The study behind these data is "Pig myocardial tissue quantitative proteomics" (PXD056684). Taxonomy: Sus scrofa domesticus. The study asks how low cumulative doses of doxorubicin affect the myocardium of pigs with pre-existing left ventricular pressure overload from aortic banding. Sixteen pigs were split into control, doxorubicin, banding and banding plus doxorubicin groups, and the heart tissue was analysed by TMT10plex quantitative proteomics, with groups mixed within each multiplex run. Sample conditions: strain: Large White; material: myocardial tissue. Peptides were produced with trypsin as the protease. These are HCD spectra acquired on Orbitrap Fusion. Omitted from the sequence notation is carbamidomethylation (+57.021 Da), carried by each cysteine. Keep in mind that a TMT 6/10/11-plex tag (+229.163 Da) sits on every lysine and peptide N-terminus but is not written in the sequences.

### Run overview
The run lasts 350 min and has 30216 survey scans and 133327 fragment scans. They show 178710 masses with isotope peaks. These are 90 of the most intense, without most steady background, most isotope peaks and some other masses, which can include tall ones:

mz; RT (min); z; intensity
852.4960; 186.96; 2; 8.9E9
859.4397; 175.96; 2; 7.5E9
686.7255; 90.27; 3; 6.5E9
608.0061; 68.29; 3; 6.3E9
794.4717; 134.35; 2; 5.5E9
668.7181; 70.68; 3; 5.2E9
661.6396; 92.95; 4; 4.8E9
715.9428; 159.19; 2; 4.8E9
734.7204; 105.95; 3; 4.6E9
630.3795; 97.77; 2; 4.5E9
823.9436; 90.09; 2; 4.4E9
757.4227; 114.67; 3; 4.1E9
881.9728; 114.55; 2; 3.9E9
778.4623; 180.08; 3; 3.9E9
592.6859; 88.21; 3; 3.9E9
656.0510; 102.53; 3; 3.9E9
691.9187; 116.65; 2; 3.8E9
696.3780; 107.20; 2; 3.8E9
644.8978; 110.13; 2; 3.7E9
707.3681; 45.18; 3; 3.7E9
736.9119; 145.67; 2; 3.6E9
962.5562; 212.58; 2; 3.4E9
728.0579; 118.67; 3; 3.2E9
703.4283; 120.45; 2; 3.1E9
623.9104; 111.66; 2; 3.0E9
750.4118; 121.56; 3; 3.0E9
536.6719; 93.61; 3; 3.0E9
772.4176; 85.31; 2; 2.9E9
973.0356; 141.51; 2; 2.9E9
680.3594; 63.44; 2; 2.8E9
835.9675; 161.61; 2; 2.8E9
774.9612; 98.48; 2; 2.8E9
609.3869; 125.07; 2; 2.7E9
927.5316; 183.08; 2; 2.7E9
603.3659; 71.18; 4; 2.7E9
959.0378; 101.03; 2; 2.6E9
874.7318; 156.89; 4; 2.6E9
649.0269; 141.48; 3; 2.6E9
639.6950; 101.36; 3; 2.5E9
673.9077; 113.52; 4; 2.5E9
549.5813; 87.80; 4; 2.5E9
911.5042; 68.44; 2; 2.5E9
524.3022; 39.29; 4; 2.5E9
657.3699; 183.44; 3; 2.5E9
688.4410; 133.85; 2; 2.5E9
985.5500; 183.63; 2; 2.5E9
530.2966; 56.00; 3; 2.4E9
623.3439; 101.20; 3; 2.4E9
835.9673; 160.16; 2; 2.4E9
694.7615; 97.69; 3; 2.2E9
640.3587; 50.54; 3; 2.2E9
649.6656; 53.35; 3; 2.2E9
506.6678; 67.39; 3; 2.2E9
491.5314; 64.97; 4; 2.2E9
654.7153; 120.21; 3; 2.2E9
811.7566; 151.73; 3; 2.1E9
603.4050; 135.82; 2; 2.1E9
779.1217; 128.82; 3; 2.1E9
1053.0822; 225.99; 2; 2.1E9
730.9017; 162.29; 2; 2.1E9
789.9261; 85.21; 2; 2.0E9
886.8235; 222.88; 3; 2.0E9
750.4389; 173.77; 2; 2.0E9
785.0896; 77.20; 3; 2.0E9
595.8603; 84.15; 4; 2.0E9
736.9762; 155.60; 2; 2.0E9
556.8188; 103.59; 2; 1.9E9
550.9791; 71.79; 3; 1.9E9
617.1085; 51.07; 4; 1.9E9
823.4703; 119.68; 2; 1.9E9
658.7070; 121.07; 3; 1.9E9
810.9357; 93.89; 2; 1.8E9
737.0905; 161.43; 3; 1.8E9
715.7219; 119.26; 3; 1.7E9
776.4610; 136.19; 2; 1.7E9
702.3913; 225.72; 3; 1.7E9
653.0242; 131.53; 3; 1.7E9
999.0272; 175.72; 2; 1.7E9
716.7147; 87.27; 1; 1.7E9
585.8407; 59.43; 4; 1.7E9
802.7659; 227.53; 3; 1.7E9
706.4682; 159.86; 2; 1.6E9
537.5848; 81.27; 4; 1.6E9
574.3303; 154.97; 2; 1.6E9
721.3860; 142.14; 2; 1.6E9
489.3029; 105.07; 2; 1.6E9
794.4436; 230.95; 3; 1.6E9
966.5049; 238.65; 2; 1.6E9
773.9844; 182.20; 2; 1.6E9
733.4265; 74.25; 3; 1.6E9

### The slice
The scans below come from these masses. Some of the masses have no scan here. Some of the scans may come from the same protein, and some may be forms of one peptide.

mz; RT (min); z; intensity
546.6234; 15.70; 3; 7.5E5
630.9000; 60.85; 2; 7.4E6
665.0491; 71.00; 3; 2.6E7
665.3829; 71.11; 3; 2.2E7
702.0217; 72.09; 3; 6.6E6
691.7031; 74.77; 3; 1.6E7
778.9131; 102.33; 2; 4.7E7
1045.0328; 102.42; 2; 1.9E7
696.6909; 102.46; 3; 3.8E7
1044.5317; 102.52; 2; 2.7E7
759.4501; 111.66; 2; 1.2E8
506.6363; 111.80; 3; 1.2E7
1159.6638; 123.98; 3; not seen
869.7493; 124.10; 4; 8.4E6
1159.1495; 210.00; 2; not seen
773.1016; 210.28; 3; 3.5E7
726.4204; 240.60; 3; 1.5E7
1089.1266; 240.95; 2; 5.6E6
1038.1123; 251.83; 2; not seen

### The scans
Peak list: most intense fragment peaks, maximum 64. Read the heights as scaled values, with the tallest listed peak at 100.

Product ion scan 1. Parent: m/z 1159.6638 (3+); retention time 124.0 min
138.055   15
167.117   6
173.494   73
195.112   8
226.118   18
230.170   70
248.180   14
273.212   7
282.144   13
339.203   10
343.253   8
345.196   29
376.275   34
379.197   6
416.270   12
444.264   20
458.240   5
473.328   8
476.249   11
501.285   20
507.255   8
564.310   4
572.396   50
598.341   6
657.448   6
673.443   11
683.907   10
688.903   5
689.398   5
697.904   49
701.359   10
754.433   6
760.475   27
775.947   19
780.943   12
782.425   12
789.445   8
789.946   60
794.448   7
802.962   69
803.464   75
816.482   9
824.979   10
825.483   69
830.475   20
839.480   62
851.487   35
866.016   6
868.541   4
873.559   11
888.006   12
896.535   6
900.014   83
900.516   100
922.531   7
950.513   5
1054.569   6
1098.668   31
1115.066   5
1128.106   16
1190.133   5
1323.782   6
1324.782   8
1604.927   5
Proposed peptide: DVGPPSPASKPSVPPPPSPQPQISTPVK with an M+1 precursor (confidence 0.99)
Marked peaks: 167.117 = internal-PP-CO, 195.112 = internal-PP, 226.118 = internal-PQ, 230.170 = intact tag, 282.144 = internal-PPS, 339.203 = internal-PQI, 345.196 = b1, 376.275 = y1, 379.197 = internal-PPSP, 416.270 = a2, 444.264 = b2, 476.249 = internal-PPPPS, 501.285 = b3, 507.255 = internal-PPSPQ, 564.310 = internal-PQPQI, 572.396 = y3, 598.341 = b4, 673.443 = y4, 688.903 = b10-H2O²⁺, 689.398 = b10-NH3²⁺, 697.904 = b10²⁺, 754.433 = y12²⁺, 760.475 = y5, 780.943 = b12-H2O²⁺, 782.425 = b6, 789.946 = b12²⁺, 794.448 = y13-NH3²⁺, 802.962 = y13²⁺, 803.464 = y13²⁺ M+1, 830.475 = b13-H2O²⁺, 839.480 = b13²⁺, 851.487 = y14²⁺, 873.559 = y6, 888.006 = b14²⁺, 900.014 = y15²⁺, 900.516 = y15²⁺ M+1, 950.513 = b8, 1098.668 = y8, 1323.782 = y10, 1324.782 = y10 M+1, 1604.927 = y13

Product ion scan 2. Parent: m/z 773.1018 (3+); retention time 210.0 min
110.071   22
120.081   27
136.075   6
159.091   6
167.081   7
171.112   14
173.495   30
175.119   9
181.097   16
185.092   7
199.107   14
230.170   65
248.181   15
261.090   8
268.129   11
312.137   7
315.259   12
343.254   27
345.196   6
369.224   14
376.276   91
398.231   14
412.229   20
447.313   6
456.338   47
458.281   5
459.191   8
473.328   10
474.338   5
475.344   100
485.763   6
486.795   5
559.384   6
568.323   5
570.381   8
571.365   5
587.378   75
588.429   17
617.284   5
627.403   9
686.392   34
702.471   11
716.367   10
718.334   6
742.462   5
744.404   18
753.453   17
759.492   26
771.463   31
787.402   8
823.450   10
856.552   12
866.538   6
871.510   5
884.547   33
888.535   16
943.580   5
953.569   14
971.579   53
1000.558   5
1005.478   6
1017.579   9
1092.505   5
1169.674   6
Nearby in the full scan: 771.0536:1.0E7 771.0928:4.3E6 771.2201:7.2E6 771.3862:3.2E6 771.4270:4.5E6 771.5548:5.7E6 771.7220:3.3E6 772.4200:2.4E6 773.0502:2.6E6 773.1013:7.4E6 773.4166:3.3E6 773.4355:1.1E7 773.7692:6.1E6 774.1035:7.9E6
Proposed peptide: ILMPSLSPTMEEGNIVK (confidence 0.99)
Marked peaks: 167.081 = internal-PS-H2O, 171.112 = internal-PT-CO, 181.097 = internal-PT-H2O, 185.092 = internal-PS, 199.107 = internal-PT, 230.170 = intact tag, 261.090 = internal-ME, 315.259 = a1, 343.254 = b1, 376.276 = y1, 456.338 = b2, 459.191 = internal-PTME, 475.344 = y2, 559.384 = a3, 587.378 = b3, 588.429 = y3, 702.471 = y4, 742.462 = y5-NH3, 753.453 = b5-H2O, 759.492 = y5, 771.463 = b5, 856.552 = a6, 866.538 = b6-H2O, 871.510 = y6-NH3, 884.547 = b6, 888.535 = y6, 943.580 = a7, 953.569 = b7-H2O, 971.579 = b7, 1000.558 = y7-NH3, 1017.579 = y7, 1169.674 = b9

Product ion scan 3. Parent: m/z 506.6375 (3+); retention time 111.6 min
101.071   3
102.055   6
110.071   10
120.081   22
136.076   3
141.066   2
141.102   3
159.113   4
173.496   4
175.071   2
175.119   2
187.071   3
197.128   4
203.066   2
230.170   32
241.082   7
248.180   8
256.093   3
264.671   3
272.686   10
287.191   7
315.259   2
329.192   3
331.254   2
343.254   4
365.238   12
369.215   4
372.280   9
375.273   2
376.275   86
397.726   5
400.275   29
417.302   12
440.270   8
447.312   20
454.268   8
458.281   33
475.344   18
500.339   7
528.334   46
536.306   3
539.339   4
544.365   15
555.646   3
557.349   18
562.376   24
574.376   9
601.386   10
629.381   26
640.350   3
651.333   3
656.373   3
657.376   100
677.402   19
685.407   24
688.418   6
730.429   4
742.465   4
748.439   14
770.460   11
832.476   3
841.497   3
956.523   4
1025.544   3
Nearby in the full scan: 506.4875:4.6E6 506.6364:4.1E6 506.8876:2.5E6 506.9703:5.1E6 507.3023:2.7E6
Proposed peptide: GLQEIADSVK (confidence 0.99)
Marked peaks: 101.071 = imm(Q), 102.055 = imm(E), 175.071 = internal-DS-CO, 187.071 = internal-AD, 203.066 = internal-DS, 230.170 = intact tag, 272.686 = y3-H2O²⁺, 287.191 = b1, 372.280 = a2, 376.275 = y1, 400.275 = b2, 475.344 = y2, 500.339 = a3, 528.334 = b3, 544.365 = y3-H2O, 562.376 = y3, 629.381 = a4, 640.350 = b4-NH3, 657.376 = b4, 677.402 = y4, 730.429 = y5-H2O, 742.465 = a5, 748.439 = y5, 770.460 = b5, 841.497 = b6, 956.523 = b7, 1025.544 = b8-H2O

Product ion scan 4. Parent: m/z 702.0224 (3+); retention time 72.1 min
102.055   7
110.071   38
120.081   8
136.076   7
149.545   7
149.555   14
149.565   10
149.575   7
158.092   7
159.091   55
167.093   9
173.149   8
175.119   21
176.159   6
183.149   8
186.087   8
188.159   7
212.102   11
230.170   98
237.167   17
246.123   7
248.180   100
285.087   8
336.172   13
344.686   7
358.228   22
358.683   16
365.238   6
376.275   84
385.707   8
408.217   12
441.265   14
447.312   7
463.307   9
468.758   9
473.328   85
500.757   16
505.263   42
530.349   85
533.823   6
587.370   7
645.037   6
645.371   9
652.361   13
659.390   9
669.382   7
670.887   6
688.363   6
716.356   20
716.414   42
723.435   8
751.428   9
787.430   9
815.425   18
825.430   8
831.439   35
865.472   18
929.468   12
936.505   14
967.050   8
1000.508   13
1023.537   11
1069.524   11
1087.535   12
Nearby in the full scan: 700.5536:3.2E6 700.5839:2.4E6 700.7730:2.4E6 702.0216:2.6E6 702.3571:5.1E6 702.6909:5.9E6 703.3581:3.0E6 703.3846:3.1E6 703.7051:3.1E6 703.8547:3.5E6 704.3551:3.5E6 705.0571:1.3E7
Proposed peptide: QM[Oxidation]PNVNASWDGEGPK (confidence 0.99)
Marked peaks: 102.055 = imm(E), 158.092 = internal-NA-CO, 159.091 = imm(W), 186.087 = internal-NA, 212.102 = internal-PN, 230.170 = intact tag, 237.167 = y2²⁺, 358.228 = b1, 376.275 = y1, 441.265 = b2-CH4SO, 473.328 = y2, 505.263 = b2, 530.349 = y3, 652.361 = b4-CH4SO, 659.390 = y4, 688.363 = a4, 716.356 = b4, 716.414 = y5, 751.428 = b5-CH4SO, 787.430 = a5, 815.425 = b5, 831.439 = y6, 865.472 = b6-CH4SO, 929.468 = b6, 936.505 = b7-CH4SO, 1000.508 = b7, 1023.537 = b8-CH4SO, 1069.524 = b8-H2O, 1087.535 = b8

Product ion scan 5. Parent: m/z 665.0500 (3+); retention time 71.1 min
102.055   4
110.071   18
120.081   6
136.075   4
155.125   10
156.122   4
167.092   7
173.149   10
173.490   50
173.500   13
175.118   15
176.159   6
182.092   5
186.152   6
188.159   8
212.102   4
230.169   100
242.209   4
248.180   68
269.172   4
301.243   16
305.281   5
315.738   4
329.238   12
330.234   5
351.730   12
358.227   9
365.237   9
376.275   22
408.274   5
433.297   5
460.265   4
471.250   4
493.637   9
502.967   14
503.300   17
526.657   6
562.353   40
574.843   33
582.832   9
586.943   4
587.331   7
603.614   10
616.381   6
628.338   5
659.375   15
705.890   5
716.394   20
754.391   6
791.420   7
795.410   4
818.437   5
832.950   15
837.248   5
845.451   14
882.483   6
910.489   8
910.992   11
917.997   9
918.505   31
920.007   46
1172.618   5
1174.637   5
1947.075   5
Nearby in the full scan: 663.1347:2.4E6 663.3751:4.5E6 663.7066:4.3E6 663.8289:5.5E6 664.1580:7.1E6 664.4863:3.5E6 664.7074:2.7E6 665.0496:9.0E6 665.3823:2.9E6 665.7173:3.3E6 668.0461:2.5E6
Proposed peptide: VSSINDKNDWK (confidence 0.99)
Marked peaks: 230.169 = intact tag, 301.243 = a1, 329.238 = b1, 376.275 = y1, 503.300 = b3, 562.353 = y2, 574.843 = y5²⁺, 587.331 = internal-NDK, 616.381 = b4, 659.375 = precursor-NH3³⁺, 716.394 = b9²⁺, 791.420 = y4, 832.950 = y10²⁺, 845.451 = b6

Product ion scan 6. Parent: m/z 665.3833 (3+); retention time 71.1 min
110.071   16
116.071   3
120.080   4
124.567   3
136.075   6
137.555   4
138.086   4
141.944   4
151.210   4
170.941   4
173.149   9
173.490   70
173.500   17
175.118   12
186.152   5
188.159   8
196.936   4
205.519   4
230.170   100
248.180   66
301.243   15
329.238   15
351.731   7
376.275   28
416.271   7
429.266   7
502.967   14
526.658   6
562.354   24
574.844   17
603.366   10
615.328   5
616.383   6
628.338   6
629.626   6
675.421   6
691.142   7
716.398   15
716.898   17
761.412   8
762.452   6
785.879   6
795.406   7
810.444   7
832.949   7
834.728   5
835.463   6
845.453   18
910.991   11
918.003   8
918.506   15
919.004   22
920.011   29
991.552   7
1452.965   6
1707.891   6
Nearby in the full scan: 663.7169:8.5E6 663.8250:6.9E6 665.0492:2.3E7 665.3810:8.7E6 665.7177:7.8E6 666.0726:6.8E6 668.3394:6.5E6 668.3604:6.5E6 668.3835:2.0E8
Proposed peptide: VSSINDKNDWK with an M+1 precursor (confidence 0.99)
Marked peaks: 230.170 = intact tag, 301.243 = a1, 329.238 = b1, 376.275 = y1, 416.271 = b2, 562.354 = y2, 574.844 = y5²⁺, 616.383 = b4, 716.398 = b9²⁺, 716.898 = b9²⁺ M+1, 832.949 = y10²⁺, 845.453 = b6

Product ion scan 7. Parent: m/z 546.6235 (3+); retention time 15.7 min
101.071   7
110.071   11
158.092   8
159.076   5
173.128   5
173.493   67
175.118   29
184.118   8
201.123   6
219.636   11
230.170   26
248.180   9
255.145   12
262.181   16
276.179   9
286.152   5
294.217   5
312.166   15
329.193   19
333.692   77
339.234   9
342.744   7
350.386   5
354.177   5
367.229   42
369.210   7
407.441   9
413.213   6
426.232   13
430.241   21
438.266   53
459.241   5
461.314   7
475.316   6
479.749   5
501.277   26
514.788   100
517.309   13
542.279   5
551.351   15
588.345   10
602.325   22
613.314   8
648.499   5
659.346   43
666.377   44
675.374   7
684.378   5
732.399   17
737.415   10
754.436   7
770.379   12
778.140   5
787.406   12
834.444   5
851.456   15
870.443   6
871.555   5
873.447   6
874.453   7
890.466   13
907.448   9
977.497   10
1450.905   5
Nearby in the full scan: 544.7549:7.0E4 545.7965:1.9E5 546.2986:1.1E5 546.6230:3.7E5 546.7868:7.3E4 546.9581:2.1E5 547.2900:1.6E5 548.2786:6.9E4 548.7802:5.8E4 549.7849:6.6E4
Proposed peptide: HALDANQGTATGPR (confidence 0.99)
Marked peaks: 101.071 = imm(Q), 110.071 = imm(H), 158.092 = y1-NH3, 159.076 = internal-GT, 175.118 = y1, 184.118 = b1²⁺, 219.636 = b2²⁺, 230.170 = intact tag, 255.145 = y2-NH3, 276.179 = b3²⁺, 312.166 = y3-NH3, 329.193 = y3, 333.692 = b4²⁺, 339.234 = a1, 367.229 = b1, 369.210 = b5²⁺, 413.213 = y4-NH3, 426.232 = b6²⁺, 430.241 = y4, 438.266 = b2, 501.277 = y5, 551.351 = b3, 602.325 = y6, 659.346 = y7, 666.377 = b4, 737.415 = b5, 770.379 = y8-NH3, 787.406 = y8, 851.456 = b6

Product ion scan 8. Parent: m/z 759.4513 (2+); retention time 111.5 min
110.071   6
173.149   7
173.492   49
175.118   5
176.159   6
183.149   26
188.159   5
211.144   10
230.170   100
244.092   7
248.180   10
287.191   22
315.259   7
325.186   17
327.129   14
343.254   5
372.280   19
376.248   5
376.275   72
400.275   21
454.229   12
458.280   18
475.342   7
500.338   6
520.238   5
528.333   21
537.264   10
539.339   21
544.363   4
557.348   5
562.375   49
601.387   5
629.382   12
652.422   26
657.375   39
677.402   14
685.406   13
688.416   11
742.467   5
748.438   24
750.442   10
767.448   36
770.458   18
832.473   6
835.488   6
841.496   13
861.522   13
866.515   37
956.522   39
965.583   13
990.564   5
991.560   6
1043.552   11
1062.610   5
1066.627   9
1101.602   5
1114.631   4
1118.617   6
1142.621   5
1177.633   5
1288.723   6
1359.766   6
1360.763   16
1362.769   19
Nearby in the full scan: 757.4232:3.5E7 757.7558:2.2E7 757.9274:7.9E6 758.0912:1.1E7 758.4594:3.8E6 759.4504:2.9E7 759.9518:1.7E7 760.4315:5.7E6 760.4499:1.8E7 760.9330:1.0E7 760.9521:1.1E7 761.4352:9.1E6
Same neutral mass as scan 3, at another charge and at about the same time. Recurring here: that scan's b5, b6, b7, y1, y2, y3, y4 and y5.
Proposed peptide: GLQEIADSVK (confidence 0.99)
Marked peaks: 230.170 = intact tag, 287.191 = b1, 372.280 = a2, 376.275 = y1, 400.275 = b2, 475.342 = y2, 500.338 = a3, 528.333 = b3, 544.363 = y3-H2O, 562.375 = y3, 629.382 = a4, 657.375 = b4, 677.402 = y4, 742.467 = a5, 748.438 = y5, 750.442 = precursor-H2O²⁺, 770.458 = b5, 841.496 = b6, 861.522 = y6, 956.522 = b7, 990.564 = y7, 1043.552 = b8, 1101.602 = y8-NH3, 1114.631 = a9, 1118.617 = y8, 1142.621 = b9

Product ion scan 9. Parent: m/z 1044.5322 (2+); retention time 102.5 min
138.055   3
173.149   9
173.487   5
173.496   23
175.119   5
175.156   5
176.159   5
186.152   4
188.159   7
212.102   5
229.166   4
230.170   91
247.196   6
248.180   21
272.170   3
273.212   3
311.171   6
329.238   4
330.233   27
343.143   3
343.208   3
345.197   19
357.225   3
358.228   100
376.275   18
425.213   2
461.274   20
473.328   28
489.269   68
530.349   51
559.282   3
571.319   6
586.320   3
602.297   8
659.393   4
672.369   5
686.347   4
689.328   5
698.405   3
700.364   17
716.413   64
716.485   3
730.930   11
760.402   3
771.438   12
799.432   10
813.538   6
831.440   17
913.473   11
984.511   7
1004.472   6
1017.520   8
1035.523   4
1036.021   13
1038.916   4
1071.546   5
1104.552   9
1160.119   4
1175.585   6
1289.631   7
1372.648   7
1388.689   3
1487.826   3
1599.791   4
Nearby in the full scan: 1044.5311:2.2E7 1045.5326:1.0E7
Relative to scan 4, the neutral mass is about 16.00 Da lighter. The peaks in common include scan 4's b1, y1, y2, y3, y4, y5 and y6. Shifted by that mass: that scan's b2 to 489.269, b4 to 700.364, b5 to 799.432, b6 to 913.473, b7 to 984.511.
Proposed peptide: QMPNVNASWDGEGPK (confidence 0.99)
Marked peaks: 212.102 = internal-PN, 230.170 = intact tag, 311.171 = internal-PNV, 330.233 = a1, 343.143 = internal-MPN, 358.228 = b1, 376.275 = y1, 425.213 = internal-PNVN, 461.274 = a2, 473.328 = y2, 489.269 = b2, 530.349 = y3, 586.320 = b3, 659.393 = y4, 672.369 = a4, 686.347 = y11-NH3²⁺, 698.405 = y5-H2O, 700.364 = b4, 716.413 = y5, 771.438 = a5, 799.432 = b5, 831.440 = y6, 913.473 = b6, 984.511 = b7, 1017.520 = y7, 1035.523 = precursor-H2O²⁺, 1036.021 = precursor-NH3²⁺, 1071.546 = b8, 1104.552 = y8, 1175.585 = y9, 1289.631 = y10, 1372.648 = b10, 1388.689 = y11, 1599.791 = y13

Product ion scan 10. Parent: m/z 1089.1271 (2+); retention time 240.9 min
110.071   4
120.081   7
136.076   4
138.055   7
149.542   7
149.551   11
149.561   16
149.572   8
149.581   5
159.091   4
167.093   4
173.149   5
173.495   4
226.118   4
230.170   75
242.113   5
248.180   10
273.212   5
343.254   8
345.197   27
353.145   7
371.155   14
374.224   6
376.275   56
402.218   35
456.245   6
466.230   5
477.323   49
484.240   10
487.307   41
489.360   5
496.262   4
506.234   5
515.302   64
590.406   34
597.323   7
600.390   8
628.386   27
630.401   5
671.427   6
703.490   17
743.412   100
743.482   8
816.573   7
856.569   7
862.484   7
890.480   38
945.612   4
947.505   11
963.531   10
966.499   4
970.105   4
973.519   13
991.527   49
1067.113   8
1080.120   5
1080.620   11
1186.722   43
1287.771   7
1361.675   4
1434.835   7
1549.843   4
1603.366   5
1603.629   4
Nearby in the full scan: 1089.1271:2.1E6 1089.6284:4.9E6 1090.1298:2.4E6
Proposed peptide: DGIIDFTPGSELLITK (confidence 0.99)
Marked peaks: 120.081 = imm(F), 230.170 = intact tag, 242.113 = internal-PGS, 345.197 = b1, 371.155 = internal-PGSE, 374.224 = a2, 376.275 = y1, 402.218 = b2, 477.323 = y2, 484.240 = internal-PGSEL, 487.307 = a3, 515.302 = b3, 590.406 = y3, 597.323 = internal-PGSELL, 600.390 = a4, 628.386 = b4, 703.490 = y4, 743.412 = b5, 816.573 = y5, 862.484 = a6, 890.480 = b6, 945.612 = y6, 963.531 = a7, 973.519 = b7-H2O, 991.527 = b7, 1080.120 = precursor-H2O²⁺, 1080.620 = precursor-NH3²⁺, 1186.722 = y9, 1287.771 = y10, 1361.675 = b11, 1434.835 = y11

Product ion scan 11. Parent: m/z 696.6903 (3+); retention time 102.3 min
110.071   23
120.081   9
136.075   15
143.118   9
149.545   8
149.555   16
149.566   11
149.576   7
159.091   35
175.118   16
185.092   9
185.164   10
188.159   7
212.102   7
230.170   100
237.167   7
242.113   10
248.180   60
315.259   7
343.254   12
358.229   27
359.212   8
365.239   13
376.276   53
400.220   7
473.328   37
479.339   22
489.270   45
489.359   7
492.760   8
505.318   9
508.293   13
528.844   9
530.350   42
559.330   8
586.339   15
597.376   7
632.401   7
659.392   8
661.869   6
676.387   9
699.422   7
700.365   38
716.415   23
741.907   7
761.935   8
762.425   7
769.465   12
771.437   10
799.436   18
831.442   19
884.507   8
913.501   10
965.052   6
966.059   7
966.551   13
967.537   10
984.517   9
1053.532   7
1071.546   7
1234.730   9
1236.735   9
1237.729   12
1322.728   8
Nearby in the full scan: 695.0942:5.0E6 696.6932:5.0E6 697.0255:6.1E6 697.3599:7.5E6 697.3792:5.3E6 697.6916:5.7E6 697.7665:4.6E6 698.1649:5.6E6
The same neutral mass as scan 9, in a different charge state and at about the same time. Shared peaks include scan 9's b7, b8, y1, y2, y3, y4, y5 and y6.
Proposed peptide: QMPNVNASWDGEGPK (confidence 0.99)
Marked peaks: 159.091 = imm(W), 230.170 = intact tag, 237.167 = y2²⁺, 358.229 = b1, 376.276 = y1, 473.328 = y2, 489.270 = b2, 530.350 = y3, 659.392 = y4, 700.365 = b4, 716.415 = y5, 771.437 = a5, 799.436 = b5, 831.442 = y6, 984.517 = b7, 1053.532 = b8-H2O, 1071.546 = b8

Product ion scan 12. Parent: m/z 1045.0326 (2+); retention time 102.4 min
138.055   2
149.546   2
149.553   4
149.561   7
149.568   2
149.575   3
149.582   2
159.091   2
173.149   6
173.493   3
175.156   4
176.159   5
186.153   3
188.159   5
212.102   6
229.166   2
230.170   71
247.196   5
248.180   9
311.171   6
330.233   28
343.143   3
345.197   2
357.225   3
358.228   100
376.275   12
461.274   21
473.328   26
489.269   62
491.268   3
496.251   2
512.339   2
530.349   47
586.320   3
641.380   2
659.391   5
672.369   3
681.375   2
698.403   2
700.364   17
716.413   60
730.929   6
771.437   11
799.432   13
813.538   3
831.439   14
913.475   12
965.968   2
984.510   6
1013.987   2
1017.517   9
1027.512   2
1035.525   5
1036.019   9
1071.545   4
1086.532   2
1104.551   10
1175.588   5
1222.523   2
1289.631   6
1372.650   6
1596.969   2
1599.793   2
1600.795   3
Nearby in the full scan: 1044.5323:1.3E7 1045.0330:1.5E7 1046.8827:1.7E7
Proposed peptide: QMPNVNASWDGEGPK with an M+1 precursor (confidence 0.99)
Marked peaks: 159.091 = imm(W), 212.102 = internal-PN, 230.170 = intact tag, 311.171 = internal-PNV, 330.233 = a1, 343.143 = internal-MPN, 358.228 = b1, 376.275 = y1, 461.274 = a2, 473.328 = y2, 489.269 = b2, 496.251 = internal-PNVNA, 512.339 = y3-H2O, 530.349 = y3, 586.320 = b3, 641.380 = y4-H2O, 659.391 = y4, 672.369 = a4, 698.403 = y5-H2O, 700.364 = b4, 716.413 = y5, 771.437 = a5, 799.432 = b5, 831.439 = y6, 913.475 = b6, 984.510 = b7, 1017.517 = y7, 1035.525 = precursor-H2O²⁺, 1036.019 = precursor-NH3²⁺, 1071.545 = b8, 1086.532 = y8-H2O, 1104.551 = y8, 1175.588 = y9, 1289.631 = y10, 1372.650 = b10, 1599.793 = y13, 1600.795 = y13 M+1

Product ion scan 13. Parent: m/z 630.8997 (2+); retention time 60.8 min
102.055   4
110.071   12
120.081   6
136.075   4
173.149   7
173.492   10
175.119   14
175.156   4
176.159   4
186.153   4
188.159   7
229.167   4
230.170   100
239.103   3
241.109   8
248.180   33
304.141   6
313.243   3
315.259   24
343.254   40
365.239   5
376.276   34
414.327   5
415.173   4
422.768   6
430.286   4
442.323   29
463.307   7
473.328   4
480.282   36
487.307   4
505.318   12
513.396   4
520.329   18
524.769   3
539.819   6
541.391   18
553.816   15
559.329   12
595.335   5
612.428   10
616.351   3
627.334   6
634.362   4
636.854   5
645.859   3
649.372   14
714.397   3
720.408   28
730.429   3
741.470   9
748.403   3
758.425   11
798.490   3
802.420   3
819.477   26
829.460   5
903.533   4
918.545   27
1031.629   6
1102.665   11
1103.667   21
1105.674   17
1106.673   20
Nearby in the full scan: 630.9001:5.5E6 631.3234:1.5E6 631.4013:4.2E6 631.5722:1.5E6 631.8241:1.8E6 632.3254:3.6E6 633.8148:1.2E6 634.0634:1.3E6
Proposed peptide: IVVAEGSK (confidence 0.99)
Marked peaks: 102.055 = imm(E), 230.170 = intact tag, 315.259 = a1, 343.254 = b1, 376.276 = y1, 414.327 = a2, 442.323 = b2, 463.307 = y2, 513.396 = a3, 520.329 = y3, 541.391 = b3, 612.428 = b4, 649.372 = y4, 720.408 = y5, 741.470 = b5, 798.490 = b6, 819.477 = y6, 918.545 = y7

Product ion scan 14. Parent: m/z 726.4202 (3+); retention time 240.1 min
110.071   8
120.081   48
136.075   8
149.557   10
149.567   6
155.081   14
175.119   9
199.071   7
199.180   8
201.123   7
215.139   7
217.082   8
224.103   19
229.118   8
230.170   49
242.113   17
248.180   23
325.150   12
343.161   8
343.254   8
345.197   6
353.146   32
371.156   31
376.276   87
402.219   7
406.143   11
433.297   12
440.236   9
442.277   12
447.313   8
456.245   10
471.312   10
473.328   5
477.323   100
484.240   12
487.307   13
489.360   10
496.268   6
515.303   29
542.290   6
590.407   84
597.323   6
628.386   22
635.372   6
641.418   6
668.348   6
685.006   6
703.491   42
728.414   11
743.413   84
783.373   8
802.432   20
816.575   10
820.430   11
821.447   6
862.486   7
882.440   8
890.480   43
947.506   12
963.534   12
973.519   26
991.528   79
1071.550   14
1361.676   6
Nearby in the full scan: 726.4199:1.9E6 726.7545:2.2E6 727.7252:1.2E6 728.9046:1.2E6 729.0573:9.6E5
The same neutral mass as scan 10, at another charge. Recurring here: scan 10's b6, b7, b11, y1, y2, y3, y4 and y5.
Proposed peptide: DGIIDFTPGSELLITK (confidence 0.99)
Marked peaks: 120.081 = imm(F), 155.081 = internal-PG, 199.071 = internal-SE-H2O, 201.123 = internal-ID-CO, 215.139 = internal-IT, 217.082 = internal-SE, 224.103 = internal-PGS-H2O, 229.118 = internal-ID, 230.170 = intact tag, 242.113 = internal-PGS, 343.161 = internal-TPGS, 345.197 = b1, 371.156 = internal-PGSE, 376.276 = y1, 402.219 = b2, 477.323 = y2, 484.240 = internal-PGSEL, 487.307 = a3, 515.303 = b3, 590.407 = y3, 597.323 = internal-PGSELL, 628.386 = b4, 703.491 = y4, 743.413 = b5, 816.575 = y5, 862.486 = a6, 890.480 = b6, 963.534 = a7, 973.519 = b7-H2O, 991.528 = b7, 1361.676 = b11
Probably co-isolated: LQQELDDLLVDLDHQR, 3+, precursor 727.06. Ions: 175.119 = y1, 440.236 = y3, 471.312 = b2, 668.348 = y5, 728.414 = b4, 783.373 = y6, 882.440 = y7, 1071.550 = b7

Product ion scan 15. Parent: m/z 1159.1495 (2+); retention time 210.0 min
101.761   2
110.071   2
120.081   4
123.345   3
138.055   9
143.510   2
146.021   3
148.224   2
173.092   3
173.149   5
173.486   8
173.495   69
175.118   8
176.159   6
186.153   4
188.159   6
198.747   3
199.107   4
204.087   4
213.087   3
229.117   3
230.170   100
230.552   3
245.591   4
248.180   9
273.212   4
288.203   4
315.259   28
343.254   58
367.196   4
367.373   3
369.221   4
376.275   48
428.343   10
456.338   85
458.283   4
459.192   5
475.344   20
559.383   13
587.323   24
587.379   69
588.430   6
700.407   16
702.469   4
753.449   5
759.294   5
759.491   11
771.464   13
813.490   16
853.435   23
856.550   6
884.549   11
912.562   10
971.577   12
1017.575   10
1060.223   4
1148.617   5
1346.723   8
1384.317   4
The same neutral mass as scan 2, in a different charge state and at about the same time. Shared peaks include that scan's b6, b7, y1, y2, y3, y4, y5 and y7.
Proposed peptide: ILMPSLSPTMEEGNIVK (confidence 0.99)
Marked peaks: 199.107 = internal-PT, 230.170 = intact tag, 315.259 = a1, 343.254 = b1, 376.275 = y1, 428.343 = a2, 456.338 = b2, 459.192 = internal-PTME, 475.344 = y2, 559.383 = a3, 587.379 = b3, 588.430 = y3, 702.469 = y4, 753.449 = b5-H2O, 759.491 = y5, 771.464 = b5, 856.550 = a6, 884.549 = b6, 971.577 = b7, 1017.575 = y7, 1148.617 = y8, 1346.723 = y10

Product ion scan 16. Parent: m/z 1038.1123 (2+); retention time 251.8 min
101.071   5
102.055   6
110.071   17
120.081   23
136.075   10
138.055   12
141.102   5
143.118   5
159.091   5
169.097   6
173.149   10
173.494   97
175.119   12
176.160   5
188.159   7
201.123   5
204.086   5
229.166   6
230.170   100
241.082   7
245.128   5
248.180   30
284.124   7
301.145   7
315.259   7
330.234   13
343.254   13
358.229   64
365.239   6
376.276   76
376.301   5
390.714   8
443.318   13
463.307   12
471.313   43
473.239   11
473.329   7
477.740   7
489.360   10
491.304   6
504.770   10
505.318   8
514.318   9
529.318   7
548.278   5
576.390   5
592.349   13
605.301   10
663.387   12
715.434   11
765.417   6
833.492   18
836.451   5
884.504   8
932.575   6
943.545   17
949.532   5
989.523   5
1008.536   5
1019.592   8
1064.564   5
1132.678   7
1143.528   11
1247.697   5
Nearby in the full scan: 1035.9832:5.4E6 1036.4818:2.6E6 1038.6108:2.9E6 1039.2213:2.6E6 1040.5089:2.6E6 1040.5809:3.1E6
Proposed peptide: QLPFIDISVAVATDK (confidence 0.99)
Marked peaks: 101.071 = imm(Q), 120.081 = imm(F), 230.170 = intact tag, 330.234 = a1, 358.229 = b1, 376.276 = y1, 443.318 = a2, 471.313 = b2, 473.239 = internal-PFID, 491.304 = y2, 592.349 = y3, 663.387 = y4, 715.434 = b4, 833.492 = y6, 943.545 = b6, 1019.592 = y8, 1132.678 = y9, 1247.697 = y10

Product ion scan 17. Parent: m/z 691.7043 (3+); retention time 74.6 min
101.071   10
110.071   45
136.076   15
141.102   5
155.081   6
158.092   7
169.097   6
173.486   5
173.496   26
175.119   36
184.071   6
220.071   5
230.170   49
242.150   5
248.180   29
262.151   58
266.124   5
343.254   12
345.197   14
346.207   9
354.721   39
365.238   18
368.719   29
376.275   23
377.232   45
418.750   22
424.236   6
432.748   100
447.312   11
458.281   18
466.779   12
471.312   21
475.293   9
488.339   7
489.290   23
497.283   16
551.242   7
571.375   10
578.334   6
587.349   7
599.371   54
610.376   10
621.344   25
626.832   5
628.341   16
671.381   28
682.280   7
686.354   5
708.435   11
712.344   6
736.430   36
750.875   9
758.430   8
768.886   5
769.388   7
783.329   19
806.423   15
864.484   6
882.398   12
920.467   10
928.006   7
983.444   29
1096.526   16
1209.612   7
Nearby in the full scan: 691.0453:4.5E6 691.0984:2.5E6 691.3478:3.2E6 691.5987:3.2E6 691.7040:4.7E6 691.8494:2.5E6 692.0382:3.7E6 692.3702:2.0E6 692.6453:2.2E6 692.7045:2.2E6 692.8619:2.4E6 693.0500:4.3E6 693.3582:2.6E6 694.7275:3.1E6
Proposed peptide: LQQHQLITVTMSSDSR (confidence 0.99)
Marked peaks: 101.071 = imm(Q), 110.071 = imm(H), 158.092 = y1-NH3, 175.119 = y1, 230.170 = intact tag, 242.150 = internal-QL, 262.151 = y2, 266.124 = internal-QH, 343.254 = b1, 368.719 = b4²⁺, 424.236 = b5-NH3²⁺, 432.748 = b5²⁺, 471.312 = b2, 489.290 = b6²⁺, 551.242 = y5, 571.375 = a3, 587.349 = b8-H2O²⁺, 599.371 = b3, 682.280 = y6, 708.435 = a4, 736.430 = b4, 783.329 = y7, 864.484 = b5, 882.398 = y8, 983.444 = y9, 1096.526 = y10, 1209.612 = y11

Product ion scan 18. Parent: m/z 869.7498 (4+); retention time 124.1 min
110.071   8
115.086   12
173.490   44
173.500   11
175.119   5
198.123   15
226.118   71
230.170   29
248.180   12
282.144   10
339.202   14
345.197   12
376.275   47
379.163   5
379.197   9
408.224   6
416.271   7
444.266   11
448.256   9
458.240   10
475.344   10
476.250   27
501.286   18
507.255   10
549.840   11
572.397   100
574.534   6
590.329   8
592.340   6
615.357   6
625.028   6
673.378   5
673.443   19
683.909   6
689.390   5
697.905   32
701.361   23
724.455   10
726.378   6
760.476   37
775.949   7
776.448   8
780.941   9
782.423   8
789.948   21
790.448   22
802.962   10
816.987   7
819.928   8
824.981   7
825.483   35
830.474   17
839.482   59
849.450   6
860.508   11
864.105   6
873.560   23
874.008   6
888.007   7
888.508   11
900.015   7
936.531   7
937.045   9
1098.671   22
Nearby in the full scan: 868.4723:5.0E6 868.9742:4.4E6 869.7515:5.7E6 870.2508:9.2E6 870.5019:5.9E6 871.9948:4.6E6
Proposed peptide: DVGPPSPASKPSVPPPPSPQPQISTPVK (confidence 0.99)
Marked peaks: 198.123 = internal-PQ-CO, 226.118 = internal-PQ, 230.170 = intact tag, 282.144 = internal-PPS, 339.202 = internal-PQI, 345.197 = b1, 376.275 = y1, 379.197 = internal-PPSP, 416.271 = a2, 444.266 = b2, 475.344 = y2, 476.250 = internal-PPPPS, 501.286 = b3, 507.255 = internal-PPSPQ, 549.840 = y8²⁺, 572.397 = y3, 673.443 = y4, 689.390 = b10-NH3²⁺, 697.905 = b10²⁺, 760.476 = y5, 780.941 = b12-H2O²⁺, 782.423 = b6, 789.948 = b12²⁺, 790.448 = b12²⁺ M+1, 802.962 = y13²⁺, 830.474 = b13-H2O²⁺, 839.482 = b13²⁺, 873.560 = y6, 888.007 = b14²⁺, 888.508 = b14²⁺ M+1, 900.015 = y15²⁺, 936.531 = b15²⁺, 1098.671 = y8

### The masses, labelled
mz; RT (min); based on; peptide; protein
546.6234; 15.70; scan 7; HALDANQGTATGPR; Dihydrolipoamide acetyltransferase component of pyruvate dehydrogenase complex (A0A8D0UCV3)
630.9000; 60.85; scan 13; IVVAEGSK; Dihydrolipoamide acetyltransferase component of pyruvate dehydrogenase complex (A0A8D0UCV3)
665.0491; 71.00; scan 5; VSSINDKNDWK; MYO1C
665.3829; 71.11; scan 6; VSSINDKNDWK with an M+1 precursor; MYO1C
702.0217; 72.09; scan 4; QM[Oxidation]PNVNASWDGEGPK; Dihydrolipoamide acetyltransferase component of pyruvate dehydrogenase complex (A0A8D0UCV3)
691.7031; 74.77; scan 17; LQQHQLITVTMSSDSR; Dihydrolipoamide acetyltransferase component of pyruvate dehydrogenase complex (A0A8D0UCV3)
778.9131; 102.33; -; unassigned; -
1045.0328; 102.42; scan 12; QMPNVNASWDGEGPK with an M+1 precursor; Dihydrolipoamide acetyltransferase component of pyruvate dehydrogenase complex (A0A8D0UCV3)
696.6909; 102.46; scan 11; QMPNVNASWDGEGPK; Dihydrolipoamide acetyltransferase component of pyruvate dehydrogenase complex (A0A8D0UCV3)
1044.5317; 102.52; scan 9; QMPNVNASWDGEGPK; Dihydrolipoamide acetyltransferase component of pyruvate dehydrogenase complex (A0A8D0UCV3)
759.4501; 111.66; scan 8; GLQEIADSVK; Dihydrolipoamide acetyltransferase component of pyruvate dehydrogenase complex (A0A8D0UCV3)
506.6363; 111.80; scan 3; GLQEIADSVK; Dihydrolipoamide acetyltransferase component of pyruvate dehydrogenase complex (A0A8D0UCV3)
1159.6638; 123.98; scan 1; DVGPPSPASKPSVPPPPSPQPQISTPVK with an M+1 precursor; Dihydrolipoamide acetyltransferase component of pyruvate dehydrogenase complex (A0A8D0UCV3)
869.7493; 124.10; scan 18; DVGPPSPASKPSVPPPPSPQPQISTPVK; Dihydrolipoamide acetyltransferase component of pyruvate dehydrogenase complex (A0A8D0UCV3)
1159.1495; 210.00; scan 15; ILMPSLSPTMEEGNIVK; Dihydrolipoamide acetyltransferase component of pyruvate dehydrogenase complex (A0A8D0UCV3)
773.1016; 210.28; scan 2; ILMPSLSPTMEEGNIVK; Dihydrolipoamide acetyltransferase component of pyruvate dehydrogenase complex (A0A8D0UCV3)
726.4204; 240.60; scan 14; DGIIDFTPGSELLITK; MYO1C
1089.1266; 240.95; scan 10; DGIIDFTPGSELLITK; MYO1C
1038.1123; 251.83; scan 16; QLPFIDISVAVATDK; Dihydrolipoamide acetyltransferase component of pyruvate dehydrogenase complex (A0A8D0UCV3)

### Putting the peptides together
- Scans 1, 2, 3, 4, 7, 8, 9, 11, 12, 13, 15, 16, 17 and 18: 8 peptides of Dihydrolipoamide acetyltransferase component of pyruvate dehydrogenase complex (A0A8D0UCV3). These scans cover residues 57-73, 111-118, 144-171, 194-207, 341-370, 384-393 and 460-475 of its 500 residues.
- Scans 5, 6, 10 and 14: 2 peptides of Unconventional myosin-Ic (MYO1C, A0A8D0UZV8). These scans cover residues 275-285 and 1032-1047 of its 1067 residues.